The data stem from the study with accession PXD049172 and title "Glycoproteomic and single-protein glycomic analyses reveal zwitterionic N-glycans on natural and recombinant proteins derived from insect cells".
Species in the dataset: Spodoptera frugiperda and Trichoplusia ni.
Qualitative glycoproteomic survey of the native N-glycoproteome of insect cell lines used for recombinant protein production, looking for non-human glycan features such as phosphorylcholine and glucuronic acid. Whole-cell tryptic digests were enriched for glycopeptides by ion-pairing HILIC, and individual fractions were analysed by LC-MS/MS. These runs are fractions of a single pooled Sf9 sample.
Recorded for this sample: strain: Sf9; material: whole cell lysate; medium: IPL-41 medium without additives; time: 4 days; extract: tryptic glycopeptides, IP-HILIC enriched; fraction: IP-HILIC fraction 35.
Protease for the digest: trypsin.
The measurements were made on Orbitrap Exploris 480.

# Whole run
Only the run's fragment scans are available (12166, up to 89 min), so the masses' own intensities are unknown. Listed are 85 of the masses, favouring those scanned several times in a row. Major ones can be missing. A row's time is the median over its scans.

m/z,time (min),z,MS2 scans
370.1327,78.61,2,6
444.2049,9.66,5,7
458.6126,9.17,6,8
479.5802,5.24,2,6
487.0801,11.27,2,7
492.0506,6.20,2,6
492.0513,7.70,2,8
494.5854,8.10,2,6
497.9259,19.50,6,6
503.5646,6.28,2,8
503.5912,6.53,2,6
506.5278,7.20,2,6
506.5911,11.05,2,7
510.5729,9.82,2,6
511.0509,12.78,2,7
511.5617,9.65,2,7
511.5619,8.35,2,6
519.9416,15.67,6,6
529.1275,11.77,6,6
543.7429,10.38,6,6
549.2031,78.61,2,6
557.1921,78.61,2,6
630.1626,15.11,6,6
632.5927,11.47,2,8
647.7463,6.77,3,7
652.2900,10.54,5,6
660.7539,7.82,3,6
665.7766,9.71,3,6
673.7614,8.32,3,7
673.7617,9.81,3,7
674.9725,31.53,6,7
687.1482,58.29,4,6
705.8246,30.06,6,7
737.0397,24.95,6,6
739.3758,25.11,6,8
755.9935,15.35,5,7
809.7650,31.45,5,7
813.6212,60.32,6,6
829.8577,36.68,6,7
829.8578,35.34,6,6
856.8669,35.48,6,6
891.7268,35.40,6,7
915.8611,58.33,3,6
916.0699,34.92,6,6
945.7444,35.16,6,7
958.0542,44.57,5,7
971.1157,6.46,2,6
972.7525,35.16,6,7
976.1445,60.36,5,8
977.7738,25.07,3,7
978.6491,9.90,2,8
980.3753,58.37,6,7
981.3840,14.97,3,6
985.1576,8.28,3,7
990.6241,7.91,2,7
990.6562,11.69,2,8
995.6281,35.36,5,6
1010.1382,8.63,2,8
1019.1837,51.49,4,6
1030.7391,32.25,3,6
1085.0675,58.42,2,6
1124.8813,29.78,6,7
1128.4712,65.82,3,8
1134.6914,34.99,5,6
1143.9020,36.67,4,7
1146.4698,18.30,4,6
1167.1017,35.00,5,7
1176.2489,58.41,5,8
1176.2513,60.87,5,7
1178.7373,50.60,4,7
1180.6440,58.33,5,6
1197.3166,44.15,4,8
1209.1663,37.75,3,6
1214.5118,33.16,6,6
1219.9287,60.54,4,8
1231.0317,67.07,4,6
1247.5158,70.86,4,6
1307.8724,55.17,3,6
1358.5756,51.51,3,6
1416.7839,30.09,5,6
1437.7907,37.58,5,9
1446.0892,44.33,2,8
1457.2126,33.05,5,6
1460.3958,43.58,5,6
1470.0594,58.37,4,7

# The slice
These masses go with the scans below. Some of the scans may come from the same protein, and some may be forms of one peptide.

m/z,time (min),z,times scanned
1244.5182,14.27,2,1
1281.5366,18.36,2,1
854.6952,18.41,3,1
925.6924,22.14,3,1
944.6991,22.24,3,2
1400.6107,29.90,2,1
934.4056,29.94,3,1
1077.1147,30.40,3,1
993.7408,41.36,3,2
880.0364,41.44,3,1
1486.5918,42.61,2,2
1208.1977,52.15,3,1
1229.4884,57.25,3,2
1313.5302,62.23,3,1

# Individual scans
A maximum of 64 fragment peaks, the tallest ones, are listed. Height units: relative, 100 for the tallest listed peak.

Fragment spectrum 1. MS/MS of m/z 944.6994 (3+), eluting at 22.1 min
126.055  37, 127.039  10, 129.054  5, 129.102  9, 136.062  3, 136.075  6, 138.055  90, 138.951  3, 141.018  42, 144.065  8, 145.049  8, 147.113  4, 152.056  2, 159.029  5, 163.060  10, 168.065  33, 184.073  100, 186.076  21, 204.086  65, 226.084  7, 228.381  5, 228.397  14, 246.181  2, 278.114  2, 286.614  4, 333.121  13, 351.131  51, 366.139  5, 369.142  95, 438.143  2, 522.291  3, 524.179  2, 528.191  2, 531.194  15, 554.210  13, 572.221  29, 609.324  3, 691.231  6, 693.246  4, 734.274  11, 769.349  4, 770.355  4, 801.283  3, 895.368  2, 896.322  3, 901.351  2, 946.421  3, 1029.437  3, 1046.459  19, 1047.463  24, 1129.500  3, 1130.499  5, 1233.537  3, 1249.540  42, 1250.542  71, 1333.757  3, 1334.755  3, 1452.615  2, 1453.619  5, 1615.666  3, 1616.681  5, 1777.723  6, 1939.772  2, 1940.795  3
Peptide matches:
#1 YN(HexNAc4Hex6)C(cam)SFEVK isolated at M+1, probability 90%
Fragment ions: oxonium HexNAc fragment = 138.055 | Y1 isotope = 1250.542 | oxonium HexNAc = 204.086 | Y1 = 1249.540 | oxonium HexNAc-2H2O = 168.065 | Y0 isotope = 1047.463 | oxonium HexNAc-H2O = 186.076 | Y0 = 1046.459 | y(1)-H2O = 129.102 | oxonium HexNAc fragment = 144.065 | immonium Y = 136.075 | oxonium HexHexNAc = 366.139 | Y2 isotope = 1453.619 | y(6) isotope = 770.355 | y(6) = 769.349 | y(1) = 147.113 | y(5) = 609.324 | y(4) = 522.291 | b(6) = 801.283 | internal-C(cam)SFE = 524.179 | y(2) = 246.181 | b(2) = 278.114 | oxonium Hex2HexNAc = 528.191 | b(3) = 438.143 | Y2 = 1452.615

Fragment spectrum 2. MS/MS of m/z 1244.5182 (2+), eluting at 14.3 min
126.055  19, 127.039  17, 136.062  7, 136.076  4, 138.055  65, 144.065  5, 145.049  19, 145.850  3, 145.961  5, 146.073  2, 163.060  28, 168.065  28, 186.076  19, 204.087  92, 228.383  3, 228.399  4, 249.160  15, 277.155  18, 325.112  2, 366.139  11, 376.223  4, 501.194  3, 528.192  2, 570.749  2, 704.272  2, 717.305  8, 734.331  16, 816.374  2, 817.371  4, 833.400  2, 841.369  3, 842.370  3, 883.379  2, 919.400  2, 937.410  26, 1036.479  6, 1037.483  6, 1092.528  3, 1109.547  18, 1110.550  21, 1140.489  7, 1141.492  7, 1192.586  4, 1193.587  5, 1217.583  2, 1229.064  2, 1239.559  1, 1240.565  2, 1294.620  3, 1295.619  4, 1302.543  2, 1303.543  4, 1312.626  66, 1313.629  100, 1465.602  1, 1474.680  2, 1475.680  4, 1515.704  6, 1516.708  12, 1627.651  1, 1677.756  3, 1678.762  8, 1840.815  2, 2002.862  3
Peptide matches:
#1 YIVPSSN(HexNAc2Hex6)DSK, probability 90%
Fragment ions: Y1 isotope = 1313.629 | oxonium HexNAc = 204.087 | Y1 = 1312.626 | oxonium HexNAc fragment = 138.055 | oxonium HexNAc-2H2O = 168.065 | Y0 isotope = 1110.550 | oxonium HexNAc-H2O = 186.076 | b(2) = 277.155 | Y0 = 1109.547 | y(7) = 734.331 | a(2) = 249.160 | oxonium HexHexNAc = 366.139 | y(7)-NH3 = 717.305 | Y2 = 1515.704 | oxonium HexNAc fragment = 144.065 | immonium Y = 136.076 | b(3) = 376.223 | internal-PSSND = 501.194 | Y3 = 1677.756 | y(8) = 833.400 | oxonium Hex2HexNAc = 528.192 | y(8)-NH3 = 816.374

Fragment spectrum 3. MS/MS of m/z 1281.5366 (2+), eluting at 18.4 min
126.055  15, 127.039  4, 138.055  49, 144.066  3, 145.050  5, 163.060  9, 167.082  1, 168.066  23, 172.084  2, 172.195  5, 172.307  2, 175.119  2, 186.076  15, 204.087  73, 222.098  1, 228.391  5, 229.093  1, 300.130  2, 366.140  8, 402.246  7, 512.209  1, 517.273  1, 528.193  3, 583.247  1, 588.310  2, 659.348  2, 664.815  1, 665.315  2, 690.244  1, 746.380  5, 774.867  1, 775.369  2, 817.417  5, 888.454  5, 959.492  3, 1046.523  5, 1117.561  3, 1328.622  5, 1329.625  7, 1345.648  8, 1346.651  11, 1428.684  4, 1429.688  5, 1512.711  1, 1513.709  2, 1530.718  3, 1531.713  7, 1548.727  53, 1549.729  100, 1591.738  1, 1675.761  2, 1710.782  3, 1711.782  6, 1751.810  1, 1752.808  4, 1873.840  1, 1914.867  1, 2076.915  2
Peptide matches:
#1 NN(HexNAc2Hex5)ASAAASAADNLR, probability 90%
Fragment ions: oxonium HexNAc = 204.087 | Y1 = 1548.727 | oxonium HexNAc fragment = 138.055 | oxonium HexNAc-2H2O = 168.066 | oxonium HexNAc-H2O = 186.076 | Y0 isotope = 1346.651 | oxonium HexHexNAc = 366.140 | Y0 = 1345.648 | y(3) = 402.246 | y(11) = 1046.523 | y(7) = 746.380 | y(9) = 888.454 | y(8) = 817.417 | oxonium Hex2HexNAc = 528.193 | oxonium HexNAc fragment = 144.066 | y(10) = 959.492 | y(12) = 1117.561 | y(1) = 175.119 | y(6) = 659.348 | y(5) = 588.310 | b(3) = 300.130 | y(4) = 517.273 | b(6)-NH3 = 512.209 | Y2 = 1751.810 | b(2) = 229.093 | Y1 2+ = 774.867 | b(7)-NH3 = 583.247

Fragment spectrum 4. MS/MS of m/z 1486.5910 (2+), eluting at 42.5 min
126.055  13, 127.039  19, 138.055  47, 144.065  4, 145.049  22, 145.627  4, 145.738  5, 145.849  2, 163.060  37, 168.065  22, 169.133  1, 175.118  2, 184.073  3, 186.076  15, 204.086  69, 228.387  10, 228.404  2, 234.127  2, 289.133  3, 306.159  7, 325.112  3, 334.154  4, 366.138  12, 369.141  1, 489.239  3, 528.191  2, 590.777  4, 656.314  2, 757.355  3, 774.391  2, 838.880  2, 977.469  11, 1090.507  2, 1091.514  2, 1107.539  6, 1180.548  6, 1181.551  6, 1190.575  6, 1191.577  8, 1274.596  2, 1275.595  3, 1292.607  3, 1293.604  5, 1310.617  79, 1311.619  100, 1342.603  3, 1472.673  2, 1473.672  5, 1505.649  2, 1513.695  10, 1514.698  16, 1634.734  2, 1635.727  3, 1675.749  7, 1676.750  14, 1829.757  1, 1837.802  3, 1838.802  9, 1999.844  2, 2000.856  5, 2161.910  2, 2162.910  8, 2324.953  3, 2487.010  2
Peptide matches:
#1 WFPVAN(HexNAc2Hex9)MSR, probability 90%
Fragment ions: Y1 isotope = 1311.619 | Y1 = 1310.617 | oxonium HexNAc = 204.086 | oxonium HexNAc fragment = 138.055 | oxonium HexNAc-2H2O = 168.065 | Y2 isotope = 1514.698 | oxonium HexNAc-H2O = 186.076 | oxonium HexHexNAc = 366.138 | Y2 = 1513.695 | a(2) = 306.159 | Y3 = 1675.749 | Y0 = 1107.539 | b(2) = 334.154 | oxonium HexNAc fragment = 144.065 | Y4 = 1837.802 | y(7)-NH3 = 757.355 | oxonium Hex2HexNAc = 528.191 | y(7) = 774.391 | y(1) = 175.118 | Y5 = 1999.844

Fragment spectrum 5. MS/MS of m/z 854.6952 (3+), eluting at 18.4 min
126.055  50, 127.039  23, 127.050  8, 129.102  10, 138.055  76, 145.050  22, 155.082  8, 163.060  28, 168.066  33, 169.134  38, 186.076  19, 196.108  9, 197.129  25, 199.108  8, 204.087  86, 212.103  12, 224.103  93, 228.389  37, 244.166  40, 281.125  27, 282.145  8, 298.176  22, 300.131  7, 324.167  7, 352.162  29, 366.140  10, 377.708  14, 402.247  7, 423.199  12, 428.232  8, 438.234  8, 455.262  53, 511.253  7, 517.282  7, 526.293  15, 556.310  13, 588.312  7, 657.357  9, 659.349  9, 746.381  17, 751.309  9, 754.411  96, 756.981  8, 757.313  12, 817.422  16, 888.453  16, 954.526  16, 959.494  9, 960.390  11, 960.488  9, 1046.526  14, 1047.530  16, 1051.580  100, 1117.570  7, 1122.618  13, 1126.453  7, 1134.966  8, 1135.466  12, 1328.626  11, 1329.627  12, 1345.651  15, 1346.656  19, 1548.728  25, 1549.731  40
Peptide matches:
#1 NN(HexNAc2Hex5)ASAAASAADNLR, probability 90%
Fragment ions: oxonium HexNAc = 204.087 | oxonium HexNAc fragment = 138.055 | Y1 isotope = 1549.731 | oxonium HexNAc-2H2O = 168.066 | Y1 = 1548.728 | oxonium HexNAc-H2O = 186.076 | Y0 isotope = 1346.656 | y(7) = 746.381 | y(8) = 817.422 | y(11) isotope = 1047.530 | y(9) = 888.453 | Y0 = 1345.651 | y(11) = 1046.526 | oxonium HexHexNAc = 366.140 | y(10) isotope = 960.488 | y(10) = 959.494 | y(6) = 659.349 | y(5) = 588.312 | y(12) = 1117.570 | b(3) = 300.131 | y(3) = 402.247

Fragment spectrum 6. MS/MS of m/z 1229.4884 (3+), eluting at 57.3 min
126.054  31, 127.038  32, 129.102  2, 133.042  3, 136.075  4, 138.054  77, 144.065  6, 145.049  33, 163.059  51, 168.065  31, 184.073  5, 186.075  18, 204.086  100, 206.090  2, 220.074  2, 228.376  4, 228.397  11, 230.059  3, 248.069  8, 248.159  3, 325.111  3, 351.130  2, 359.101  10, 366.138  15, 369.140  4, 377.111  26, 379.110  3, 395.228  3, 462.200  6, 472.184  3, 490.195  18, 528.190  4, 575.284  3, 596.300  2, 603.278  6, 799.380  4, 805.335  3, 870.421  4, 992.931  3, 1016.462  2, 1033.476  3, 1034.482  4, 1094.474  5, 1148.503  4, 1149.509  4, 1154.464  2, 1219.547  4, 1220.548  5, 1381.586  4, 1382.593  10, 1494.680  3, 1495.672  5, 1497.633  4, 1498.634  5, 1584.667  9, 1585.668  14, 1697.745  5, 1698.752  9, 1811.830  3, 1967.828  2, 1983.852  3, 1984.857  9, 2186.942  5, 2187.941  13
Peptide matches:
#1 C(cam)SEILSDYADYASN(HexNAc2Hex8)FTK, probability 90%
Fragment ions: oxonium HexNAc = 204.086 | oxonium HexNAc fragment = 138.054 | oxonium HexNAc-2H2O = 168.065 | b(3) = 377.111 | oxonium HexNAc-H2O = 186.075 | b(4) = 490.195 | oxonium HexHexNAc = 366.138 | b(3)-H2O = 359.101 | b(2) = 248.069 | b(5) = 603.278 | oxonium HexNAc fragment = 144.065 | a(4) = 462.200 | Y1 = 2186.942 | y(13) isotope = 1495.672 | oxonium Hex2HexNAc = 528.190 | y(12) = 1381.586 | immonium Y = 136.075 | Y0 = 1983.852 | a(5) = 575.284 | y(2) = 248.159 | a(1) = 133.042 | b(7) = 805.335 | b(2)-H2O = 230.059 | y(13) = 1494.680 | b(4)-H2O = 472.184 | y(3) = 395.228 | y(1)-H2O = 129.102 | y(9) = 1016.462 | y(5) = 596.300 | a(2) = 220.074 | b(10) = 1154.464

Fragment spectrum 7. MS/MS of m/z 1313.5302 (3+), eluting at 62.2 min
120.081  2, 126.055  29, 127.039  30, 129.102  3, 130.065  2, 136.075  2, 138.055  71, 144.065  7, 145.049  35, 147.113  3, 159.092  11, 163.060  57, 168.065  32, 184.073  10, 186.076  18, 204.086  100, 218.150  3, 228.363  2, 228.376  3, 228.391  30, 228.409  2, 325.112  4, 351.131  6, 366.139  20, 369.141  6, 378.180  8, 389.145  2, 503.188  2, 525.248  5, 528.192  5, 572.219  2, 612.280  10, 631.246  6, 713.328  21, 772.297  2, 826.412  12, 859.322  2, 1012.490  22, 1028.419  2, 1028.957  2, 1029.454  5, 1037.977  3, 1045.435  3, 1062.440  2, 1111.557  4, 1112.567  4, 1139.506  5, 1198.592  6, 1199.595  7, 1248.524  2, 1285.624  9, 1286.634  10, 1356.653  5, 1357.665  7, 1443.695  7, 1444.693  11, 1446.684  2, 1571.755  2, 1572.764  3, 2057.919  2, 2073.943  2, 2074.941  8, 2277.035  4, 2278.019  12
Peptide matches: not identified

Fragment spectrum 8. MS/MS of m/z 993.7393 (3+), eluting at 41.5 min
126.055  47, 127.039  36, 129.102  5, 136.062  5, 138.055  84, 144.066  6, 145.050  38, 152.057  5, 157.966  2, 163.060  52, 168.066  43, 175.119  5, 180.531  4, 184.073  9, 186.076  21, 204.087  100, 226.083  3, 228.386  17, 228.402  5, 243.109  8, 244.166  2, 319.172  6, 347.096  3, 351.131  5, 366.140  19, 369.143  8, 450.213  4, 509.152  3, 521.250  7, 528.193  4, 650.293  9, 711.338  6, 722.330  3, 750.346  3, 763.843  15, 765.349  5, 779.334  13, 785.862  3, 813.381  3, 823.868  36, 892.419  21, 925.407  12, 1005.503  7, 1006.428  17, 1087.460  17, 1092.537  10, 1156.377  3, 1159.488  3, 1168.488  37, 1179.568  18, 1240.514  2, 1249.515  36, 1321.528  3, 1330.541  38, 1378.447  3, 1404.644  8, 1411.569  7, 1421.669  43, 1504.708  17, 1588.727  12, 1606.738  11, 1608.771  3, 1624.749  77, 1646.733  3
Peptide matches: unassigned

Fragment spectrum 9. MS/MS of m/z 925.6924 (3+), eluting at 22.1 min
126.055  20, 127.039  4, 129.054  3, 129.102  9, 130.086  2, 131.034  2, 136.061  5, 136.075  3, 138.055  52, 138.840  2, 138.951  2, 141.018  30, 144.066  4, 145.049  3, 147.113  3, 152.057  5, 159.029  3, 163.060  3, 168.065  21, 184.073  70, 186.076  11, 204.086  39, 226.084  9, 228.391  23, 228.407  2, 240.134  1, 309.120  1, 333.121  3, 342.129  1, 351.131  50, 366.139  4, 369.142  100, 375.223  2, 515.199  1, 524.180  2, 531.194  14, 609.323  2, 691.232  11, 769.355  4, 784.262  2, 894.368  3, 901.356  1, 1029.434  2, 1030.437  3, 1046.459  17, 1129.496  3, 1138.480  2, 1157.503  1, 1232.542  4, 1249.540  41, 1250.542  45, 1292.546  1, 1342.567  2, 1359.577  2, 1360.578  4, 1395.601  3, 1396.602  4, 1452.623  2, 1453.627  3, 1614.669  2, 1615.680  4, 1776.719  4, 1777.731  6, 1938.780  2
Peptide matches:
#1 YN(HexNAc3Hex6Fuc1)C(cam)SFEVK isolated at M+1, probability 90%
Fragment ions: oxonium HexNAc fragment = 138.055 | Y1 isotope = 1250.542 | Y1 = 1249.540 | oxonium HexNAc = 204.086 | oxonium HexNAc-2H2O = 168.065 | Y0 = 1046.459 | oxonium HexNAc-H2O = 186.076 | y(1)-H2O = 129.102 | Y4 isotope = 1777.731 | Y1+Fuc isotope = 1396.602 | y(6) = 769.355 | oxonium HexHexNAc = 366.139 | oxonium HexNAc fragment = 144.066 | Y4 = 1776.719 | Y3 isotope = 1615.680 | Y1+Fuc = 1395.601 | immonium Y = 136.075 | Y2 isotope = 1453.627 | y(1) = 147.113 | y(5) = 609.323 | Y2 = 1452.623 | Y3 = 1614.669 | Y5 = 1938.780 | y(1)-NH3 = 130.086 | y(3) = 375.223 | internal-C(cam)SFE = 524.180 | b(6)-NH3 = 784.262

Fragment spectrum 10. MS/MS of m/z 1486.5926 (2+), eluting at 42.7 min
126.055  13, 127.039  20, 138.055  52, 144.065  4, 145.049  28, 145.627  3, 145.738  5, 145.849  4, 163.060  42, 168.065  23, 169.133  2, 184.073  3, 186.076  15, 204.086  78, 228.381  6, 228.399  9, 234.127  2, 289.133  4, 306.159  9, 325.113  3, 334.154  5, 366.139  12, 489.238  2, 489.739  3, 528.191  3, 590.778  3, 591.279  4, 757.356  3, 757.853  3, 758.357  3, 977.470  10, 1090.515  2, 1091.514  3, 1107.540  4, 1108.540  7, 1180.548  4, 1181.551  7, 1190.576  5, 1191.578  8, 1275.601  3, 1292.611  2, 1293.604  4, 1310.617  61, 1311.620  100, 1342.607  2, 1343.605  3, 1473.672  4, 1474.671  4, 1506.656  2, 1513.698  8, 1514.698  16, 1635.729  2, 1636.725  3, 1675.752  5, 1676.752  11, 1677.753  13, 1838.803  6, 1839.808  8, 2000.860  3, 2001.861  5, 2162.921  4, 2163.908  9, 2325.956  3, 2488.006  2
Peptide matches: no peptide assigned

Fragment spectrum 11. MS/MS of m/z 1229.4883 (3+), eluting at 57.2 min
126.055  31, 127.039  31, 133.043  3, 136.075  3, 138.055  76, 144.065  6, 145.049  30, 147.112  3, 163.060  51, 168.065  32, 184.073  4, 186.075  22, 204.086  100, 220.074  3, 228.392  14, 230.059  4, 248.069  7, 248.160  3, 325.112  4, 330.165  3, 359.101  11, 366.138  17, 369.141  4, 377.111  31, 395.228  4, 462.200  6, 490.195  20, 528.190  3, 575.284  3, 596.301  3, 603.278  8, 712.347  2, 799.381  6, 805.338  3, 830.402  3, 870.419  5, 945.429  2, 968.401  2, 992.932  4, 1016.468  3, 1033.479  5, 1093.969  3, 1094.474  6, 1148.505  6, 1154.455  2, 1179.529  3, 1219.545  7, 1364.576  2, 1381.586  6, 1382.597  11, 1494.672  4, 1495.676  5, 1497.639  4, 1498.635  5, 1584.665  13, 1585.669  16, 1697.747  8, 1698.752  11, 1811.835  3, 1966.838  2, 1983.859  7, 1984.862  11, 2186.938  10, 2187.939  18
Peptide matches:
#1 C(cam)SEILSDYADYASN(HexNAc2Hex8)FTK, probability 90%
Fragment ions: oxonium HexNAc = 204.086 | oxonium HexNAc fragment = 138.055 | oxonium HexNAc-2H2O = 168.065 | b(3) = 377.111 | oxonium HexNAc-H2O = 186.075 | b(4) = 490.195 | Y1 isotope = 2187.939 | oxonium HexHexNAc = 366.138 | Y0 isotope = 1984.862 | b(3)-H2O = 359.101 | Y1 = 2186.938 | b(5) = 603.278 | b(2) = 248.069 | Y0 = 1983.859 | oxonium HexNAc fragment = 144.065 | a(4) = 462.200 | Y1 2+ isotope = 1094.474 | y(12) = 1381.586 | y(13) isotope = 1495.676 | b(2)-H2O = 230.059 | y(13) = 1494.672 | y(3) = 395.228 | y(5) = 596.301 | immonium Y = 136.075 | Y1 2+ = 1093.969 | oxonium Hex2HexNAc = 528.190 | y(2) = 248.160 | b(7) = 805.338 | internal-SEI = 330.165 | y(7) = 830.402 | a(1) = 133.043 | y(9) = 1016.468 | y(1) = 147.112 | a(5) = 575.284 | y(10) = 1179.529 | a(2) = 220.074 | b(8) = 968.401 | b(10) = 1154.455 | y(8) = 945.429

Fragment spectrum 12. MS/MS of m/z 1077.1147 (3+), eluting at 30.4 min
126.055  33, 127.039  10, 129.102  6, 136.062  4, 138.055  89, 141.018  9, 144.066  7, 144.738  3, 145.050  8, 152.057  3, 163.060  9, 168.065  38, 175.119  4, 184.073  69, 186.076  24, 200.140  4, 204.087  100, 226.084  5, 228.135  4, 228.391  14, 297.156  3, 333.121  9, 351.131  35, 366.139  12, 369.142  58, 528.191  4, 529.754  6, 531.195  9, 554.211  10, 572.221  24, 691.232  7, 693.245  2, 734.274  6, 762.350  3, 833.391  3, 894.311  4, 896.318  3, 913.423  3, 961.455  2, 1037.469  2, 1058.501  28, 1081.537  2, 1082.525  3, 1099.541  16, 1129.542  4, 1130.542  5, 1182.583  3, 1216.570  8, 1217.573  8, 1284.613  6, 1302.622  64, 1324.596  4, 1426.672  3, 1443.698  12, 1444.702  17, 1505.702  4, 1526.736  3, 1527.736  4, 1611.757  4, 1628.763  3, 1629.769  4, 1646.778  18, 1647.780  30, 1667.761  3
Peptide matches:
#1 N(HexNAc4Hex6)LSAPGAATGNWER isolated at M+1, probability 90%
Fragment ions: oxonium HexNAc = 204.087 | oxonium HexNAc fragment = 138.055 | oxonium HexNAc-2H2O = 168.065 | Y1 isotope = 1647.780 | y(10) = 1058.501 | oxonium HexNAc-H2O = 186.076 | Y1 = 1646.778 | Y0 isotope = 1444.702 | oxonium HexHexNAc = 366.139 | Y0 = 1443.698 | y(12) isotope = 1217.573 | y(12) = 1216.570 | oxonium HexNAc fragment = 144.066 | y(10) 2+ = 529.754 | y(11) isotope = 1130.542 | y(11) = 1129.542 | b(2) = 228.135 | y(1) = 175.119 | a(2) = 200.140 | oxonium Hex2HexNAc = 528.191 | y(7) = 833.391 | b(3)-H2O = 297.156 | y(6) = 762.350 | y(9) = 961.455

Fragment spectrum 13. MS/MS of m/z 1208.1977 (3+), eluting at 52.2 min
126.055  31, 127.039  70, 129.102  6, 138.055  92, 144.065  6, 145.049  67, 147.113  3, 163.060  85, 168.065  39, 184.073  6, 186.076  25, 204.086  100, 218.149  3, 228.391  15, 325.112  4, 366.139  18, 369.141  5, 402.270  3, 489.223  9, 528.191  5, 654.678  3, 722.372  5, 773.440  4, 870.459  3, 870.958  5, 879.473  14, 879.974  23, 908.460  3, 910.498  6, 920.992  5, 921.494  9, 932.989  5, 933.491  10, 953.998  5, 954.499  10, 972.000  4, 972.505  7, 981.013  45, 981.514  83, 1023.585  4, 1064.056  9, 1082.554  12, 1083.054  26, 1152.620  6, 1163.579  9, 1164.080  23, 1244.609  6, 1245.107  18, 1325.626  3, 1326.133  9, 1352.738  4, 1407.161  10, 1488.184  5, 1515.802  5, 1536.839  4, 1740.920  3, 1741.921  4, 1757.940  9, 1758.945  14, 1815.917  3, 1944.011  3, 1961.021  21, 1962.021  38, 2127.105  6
Peptide matches:
#1 KN(HexNAc2Hex9)YTVELHELEALAK, probability 90%
Fragment ions: oxonium HexNAc = 204.086 | oxonium HexNAc fragment = 138.055 | Y1 2+ isotope = 981.514 | Y1 2+ = 981.013 | oxonium HexNAc-2H2O = 168.065 | Y1 isotope = 1962.021 | Y2 2+ isotope = 1083.054 | oxonium HexNAc-H2O = 186.076 | Y3 2+ isotope = 1164.080 | Y0 2+ isotope = 879.974 | Y1 = 1961.021 | oxonium HexHexNAc = 366.139 | Y0 isotope = 1758.945 | Y0 2+ = 879.473 | Y2 2+ = 1082.554 | Y3 2+ = 1163.579 | Y0 = 1757.940 | y(1)-H2O = 129.102 | y(10) = 1152.620 | oxonium HexNAc fragment = 144.065 | y(8) = 910.498 | Y4 2+ = 1244.609 | oxonium Hex2HexNAc = 528.191 | y(13) = 1515.802 | y(9) = 1023.585 | y(12) = 1352.738 | y(7) = 773.440 | y(4) = 402.270 | y(2) = 218.149 | y(1) = 147.113 | Y5 2+ = 1325.626

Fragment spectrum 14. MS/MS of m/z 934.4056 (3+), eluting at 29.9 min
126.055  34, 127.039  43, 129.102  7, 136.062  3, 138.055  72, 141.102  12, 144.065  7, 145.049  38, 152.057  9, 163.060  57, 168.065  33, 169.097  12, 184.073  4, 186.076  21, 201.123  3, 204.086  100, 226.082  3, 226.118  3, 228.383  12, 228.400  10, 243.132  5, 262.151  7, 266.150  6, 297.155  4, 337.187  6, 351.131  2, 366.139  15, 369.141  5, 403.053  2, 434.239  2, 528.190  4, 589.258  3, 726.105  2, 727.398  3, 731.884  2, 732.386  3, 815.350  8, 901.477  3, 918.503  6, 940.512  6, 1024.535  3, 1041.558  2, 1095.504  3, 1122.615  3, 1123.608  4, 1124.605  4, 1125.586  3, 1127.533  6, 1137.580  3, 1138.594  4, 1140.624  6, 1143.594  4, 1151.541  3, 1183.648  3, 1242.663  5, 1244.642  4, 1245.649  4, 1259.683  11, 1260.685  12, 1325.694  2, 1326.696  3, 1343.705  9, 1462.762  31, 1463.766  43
Peptide matches:
#1 LEINKEN(HexNAc2Hex7)VTVT isolated at M+1, probability 90%
Fragment ions: oxonium HexNAc = 204.086 | oxonium HexNAc fragment = 138.055 | Y1 isotope = 1463.766 | oxonium HexNAc-2H2O = 168.065 | Y1 = 1462.762 | oxonium HexNAc-H2O = 186.076 | oxonium HexHexNAc = 366.139 | Y0 isotope = 1260.685 | Y0 = 1259.683 | oxonium HexNAc fragment = 144.065 | b(8) = 940.512 | b(10) = 1140.624 | b(2) = 243.132 | b(10)-NH3 isotope = 1124.605 | b(10)-NH3 = 1123.608 | oxonium Hex2HexNAc = 528.190 | b(6) = 727.398 | y(2)-H2O = 201.123 | b(10)-H2O = 1122.615 | Y1 2+ isotope = 732.386 | b(9)-NH3 = 1024.535 | b(9) = 1041.558 | Y1 2+ = 731.884

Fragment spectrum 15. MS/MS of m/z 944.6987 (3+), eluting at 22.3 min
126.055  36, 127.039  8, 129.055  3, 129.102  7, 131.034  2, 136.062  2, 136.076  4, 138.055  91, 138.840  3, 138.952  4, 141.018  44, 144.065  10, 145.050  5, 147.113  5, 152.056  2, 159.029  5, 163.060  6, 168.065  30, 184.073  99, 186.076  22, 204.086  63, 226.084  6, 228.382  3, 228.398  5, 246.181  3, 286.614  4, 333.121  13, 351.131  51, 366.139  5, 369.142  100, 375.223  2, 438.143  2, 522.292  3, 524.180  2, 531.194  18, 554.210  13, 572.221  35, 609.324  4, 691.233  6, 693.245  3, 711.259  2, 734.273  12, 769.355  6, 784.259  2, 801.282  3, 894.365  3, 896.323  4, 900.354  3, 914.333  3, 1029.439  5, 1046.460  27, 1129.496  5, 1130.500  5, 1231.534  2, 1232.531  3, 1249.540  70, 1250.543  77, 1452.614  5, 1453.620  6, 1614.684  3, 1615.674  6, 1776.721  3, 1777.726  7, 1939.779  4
Peptide matches:
#1 YN(HexNAc4Hex6)C(cam)SFEVK isolated at M+1, probability 90%
Fragment ions: oxonium HexNAc fragment = 138.055 | Y1 isotope = 1250.543 | Y1 = 1249.540 | oxonium HexNAc = 204.086 | oxonium HexNAc-2H2O = 168.065 | Y0 = 1046.460 | oxonium HexNAc-H2O = 186.076 | oxonium HexNAc fragment = 144.065 | Y4 isotope = 1777.726 | y(1)-H2O = 129.102 | Y2 isotope = 1453.620 | y(6) = 769.355 | Y3 isotope = 1615.674 | y(1) = 147.113 | Y2 = 1452.614 | oxonium HexHexNAc = 366.139 | immonium Y = 136.076 | y(5) = 609.324 | Y4 = 1776.721 | y(4) = 522.292 | Y3 = 1614.684 | y(2) = 246.181 | b(6) = 801.282 | b(7) = 900.354 | b(6)-NH3 = 784.259 | internal-C(cam)SFE = 524.180 | b(3) = 438.143 | y(3) = 375.223

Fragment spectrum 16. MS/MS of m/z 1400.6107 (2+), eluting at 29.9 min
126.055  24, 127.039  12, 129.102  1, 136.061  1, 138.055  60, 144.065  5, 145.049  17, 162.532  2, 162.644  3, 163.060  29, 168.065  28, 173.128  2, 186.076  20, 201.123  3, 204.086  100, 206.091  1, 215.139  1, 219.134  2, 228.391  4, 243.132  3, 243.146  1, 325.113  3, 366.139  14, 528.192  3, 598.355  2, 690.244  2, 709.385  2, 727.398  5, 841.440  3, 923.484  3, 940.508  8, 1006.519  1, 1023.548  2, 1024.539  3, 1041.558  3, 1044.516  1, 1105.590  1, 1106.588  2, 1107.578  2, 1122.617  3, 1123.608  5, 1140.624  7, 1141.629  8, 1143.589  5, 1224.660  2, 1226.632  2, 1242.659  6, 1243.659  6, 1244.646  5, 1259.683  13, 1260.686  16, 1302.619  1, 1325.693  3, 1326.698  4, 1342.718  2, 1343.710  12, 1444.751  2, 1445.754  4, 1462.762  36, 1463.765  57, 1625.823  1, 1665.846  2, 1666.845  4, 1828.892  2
Peptide matches:
#1 LEINKEN(HexNAc2Hex7)VTVT, probability 90%
Fragment ions: oxonium HexNAc = 204.086 | oxonium HexNAc fragment = 138.055 | Y1 isotope = 1463.765 | Y1 = 1462.762 | oxonium HexNAc-2H2O = 168.065 | oxonium HexNAc-H2O = 186.076 | Y0 isotope = 1260.686 | oxonium HexHexNAc = 366.139 | Y0 = 1259.683 | b(8) = 940.508 | b(10) isotope = 1141.629 | b(10) = 1140.624 | b(6) = 727.398 | b(10)-NH3 = 1123.608 | oxonium HexNAc fragment = 144.065 | b(2) = 243.132 | b(9) = 1041.558 | oxonium Hex2HexNAc = 528.192 | b(10)-H2O = 1122.617 | y(2)-H2O = 201.123 | b(7) = 841.440 | b(8)-NH3 = 923.484 | Y2 = 1665.846 | b(9)-H2O = 1023.548 | b(6)-H2O = 709.385 | y(2) = 219.134 | b(5) = 598.355 | a(2) = 215.139 | internal-NK = 243.146

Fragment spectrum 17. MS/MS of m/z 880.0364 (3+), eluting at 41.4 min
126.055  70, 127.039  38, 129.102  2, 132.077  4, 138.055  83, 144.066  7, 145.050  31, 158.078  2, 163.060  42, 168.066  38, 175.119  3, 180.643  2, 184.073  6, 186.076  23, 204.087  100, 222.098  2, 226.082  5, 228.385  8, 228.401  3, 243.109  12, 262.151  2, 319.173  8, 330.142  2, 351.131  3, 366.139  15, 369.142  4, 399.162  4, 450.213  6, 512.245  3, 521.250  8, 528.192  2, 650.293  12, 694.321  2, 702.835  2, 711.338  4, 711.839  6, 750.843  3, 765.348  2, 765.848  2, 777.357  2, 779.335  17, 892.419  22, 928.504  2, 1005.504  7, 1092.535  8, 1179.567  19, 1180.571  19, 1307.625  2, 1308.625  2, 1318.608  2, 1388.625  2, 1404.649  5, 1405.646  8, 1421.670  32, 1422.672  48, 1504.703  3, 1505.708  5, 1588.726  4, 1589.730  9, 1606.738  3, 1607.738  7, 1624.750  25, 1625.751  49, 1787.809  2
Peptide matches:
#1 N(HexNAc2Hex5)QSSILEEAMGSR, probability 90%
Fragment ions: oxonium HexNAc = 204.087 | oxonium HexNAc fragment = 138.055 | Y0 isotope = 1422.672 | oxonium HexNAc-2H2O = 168.066 | Y0 = 1421.670 | Y1 = 1624.750 | oxonium HexNAc-H2O = 186.076 | y(8) = 892.419 | y(11) isotope = 1180.571 | y(11) = 1179.567 | y(7) = 779.335 | oxonium HexHexNAc = 366.139 | b(2) = 243.109 | y(6) = 650.293 | y(5) = 521.250 | y(10) = 1092.535 | y(3) = 319.173 | y(9) = 1005.504 | oxonium HexNAc fragment = 144.066 | y(4) = 450.213 | Y0 2+ isotope = 711.839 | b(2)-NH3 = 226.082 | Y0 2+ = 711.338 | b(4)-H2O = 399.162 | y(1) = 175.119 | b(5)-H2O = 512.245 | oxonium Hex2HexNAc = 528.192 | y(12) isotope = 1308.625 | b(3) = 330.142 | y(2) = 262.151 | y(12) = 1307.625

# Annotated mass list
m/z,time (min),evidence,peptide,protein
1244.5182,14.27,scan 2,YIVPSSN(HexNAc2Hex6)DSK,Osteopetrosis-associated transmembrane protein 1 (A0A9R0ET00)
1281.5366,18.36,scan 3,NN(HexNAc2Hex5)ASAAASAADNLR,Protein tweety homolog (A0A9R0F688)
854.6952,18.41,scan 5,NN(HexNAc2Hex5)ASAAASAADNLR,Protein tweety homolog (A0A9R0F688)
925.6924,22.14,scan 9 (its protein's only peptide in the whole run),YN(HexNAc3Hex6Fuc1)C(cam)SFEVK isolated at M+1,RING-type E3 ubiquitin transferase (A0A9R0EY02) (rests on one peptide)
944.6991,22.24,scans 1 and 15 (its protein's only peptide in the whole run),YN(HexNAc4Hex6)C(cam)SFEVK isolated at M+1,RING-type E3 ubiquitin transferase (A0A9R0EY02) (rests on one peptide)
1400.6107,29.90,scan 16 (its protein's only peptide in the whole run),LEINKEN(HexNAc2Hex7)VTVT,SFRICE_005240 (A0A2H1VAJ6) (rests on one peptide)
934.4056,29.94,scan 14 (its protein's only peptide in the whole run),LEINKEN(HexNAc2Hex7)VTVT isolated at M+1,SFRICE_005240 (A0A2H1VAJ6) (rests on one peptide)
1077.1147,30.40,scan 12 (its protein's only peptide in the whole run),N(HexNAc4Hex6)LSAPGAATGNWER isolated at M+1,Carcinine transporter-like isoform X1 (A0A9R0DUY3) (rests on one peptide)
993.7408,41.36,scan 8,unknown,-
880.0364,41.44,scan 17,N(HexNAc2Hex5)QSSILEEAMGSR,Protein tweety homolog (A0A9R0F688)
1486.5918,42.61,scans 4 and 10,WFPVAN(HexNAc2Hex9)MSR,CD109 antigen (A0A9R0EV50)
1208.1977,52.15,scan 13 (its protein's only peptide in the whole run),KN(HexNAc2Hex9)YTVELHELEALAK,Ferritin (A0A2H1VEG9) (rests on one peptide)
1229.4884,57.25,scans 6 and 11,C(cam)SEILSDYADYASN(HexNAc2Hex8)FTK,Osteopetrosis-associated transmembrane protein 1 (A0A9R0ET00)
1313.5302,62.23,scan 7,unknown,-

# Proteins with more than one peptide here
- Scans 2, 6 and 11: 2 peptides of Osteopetrosis-associated transmembrane protein 1 (LOC118281314, A0A9R0ET00). These scans cover residues 49-65 and 167-176 of its 286 residues.
- Scans 3, 5 and 17: 2 peptides of Protein tweety homolog (LOC118264131, A0A9R0F688). These scans cover residues 135-147 and 181-194 of its 550 residues.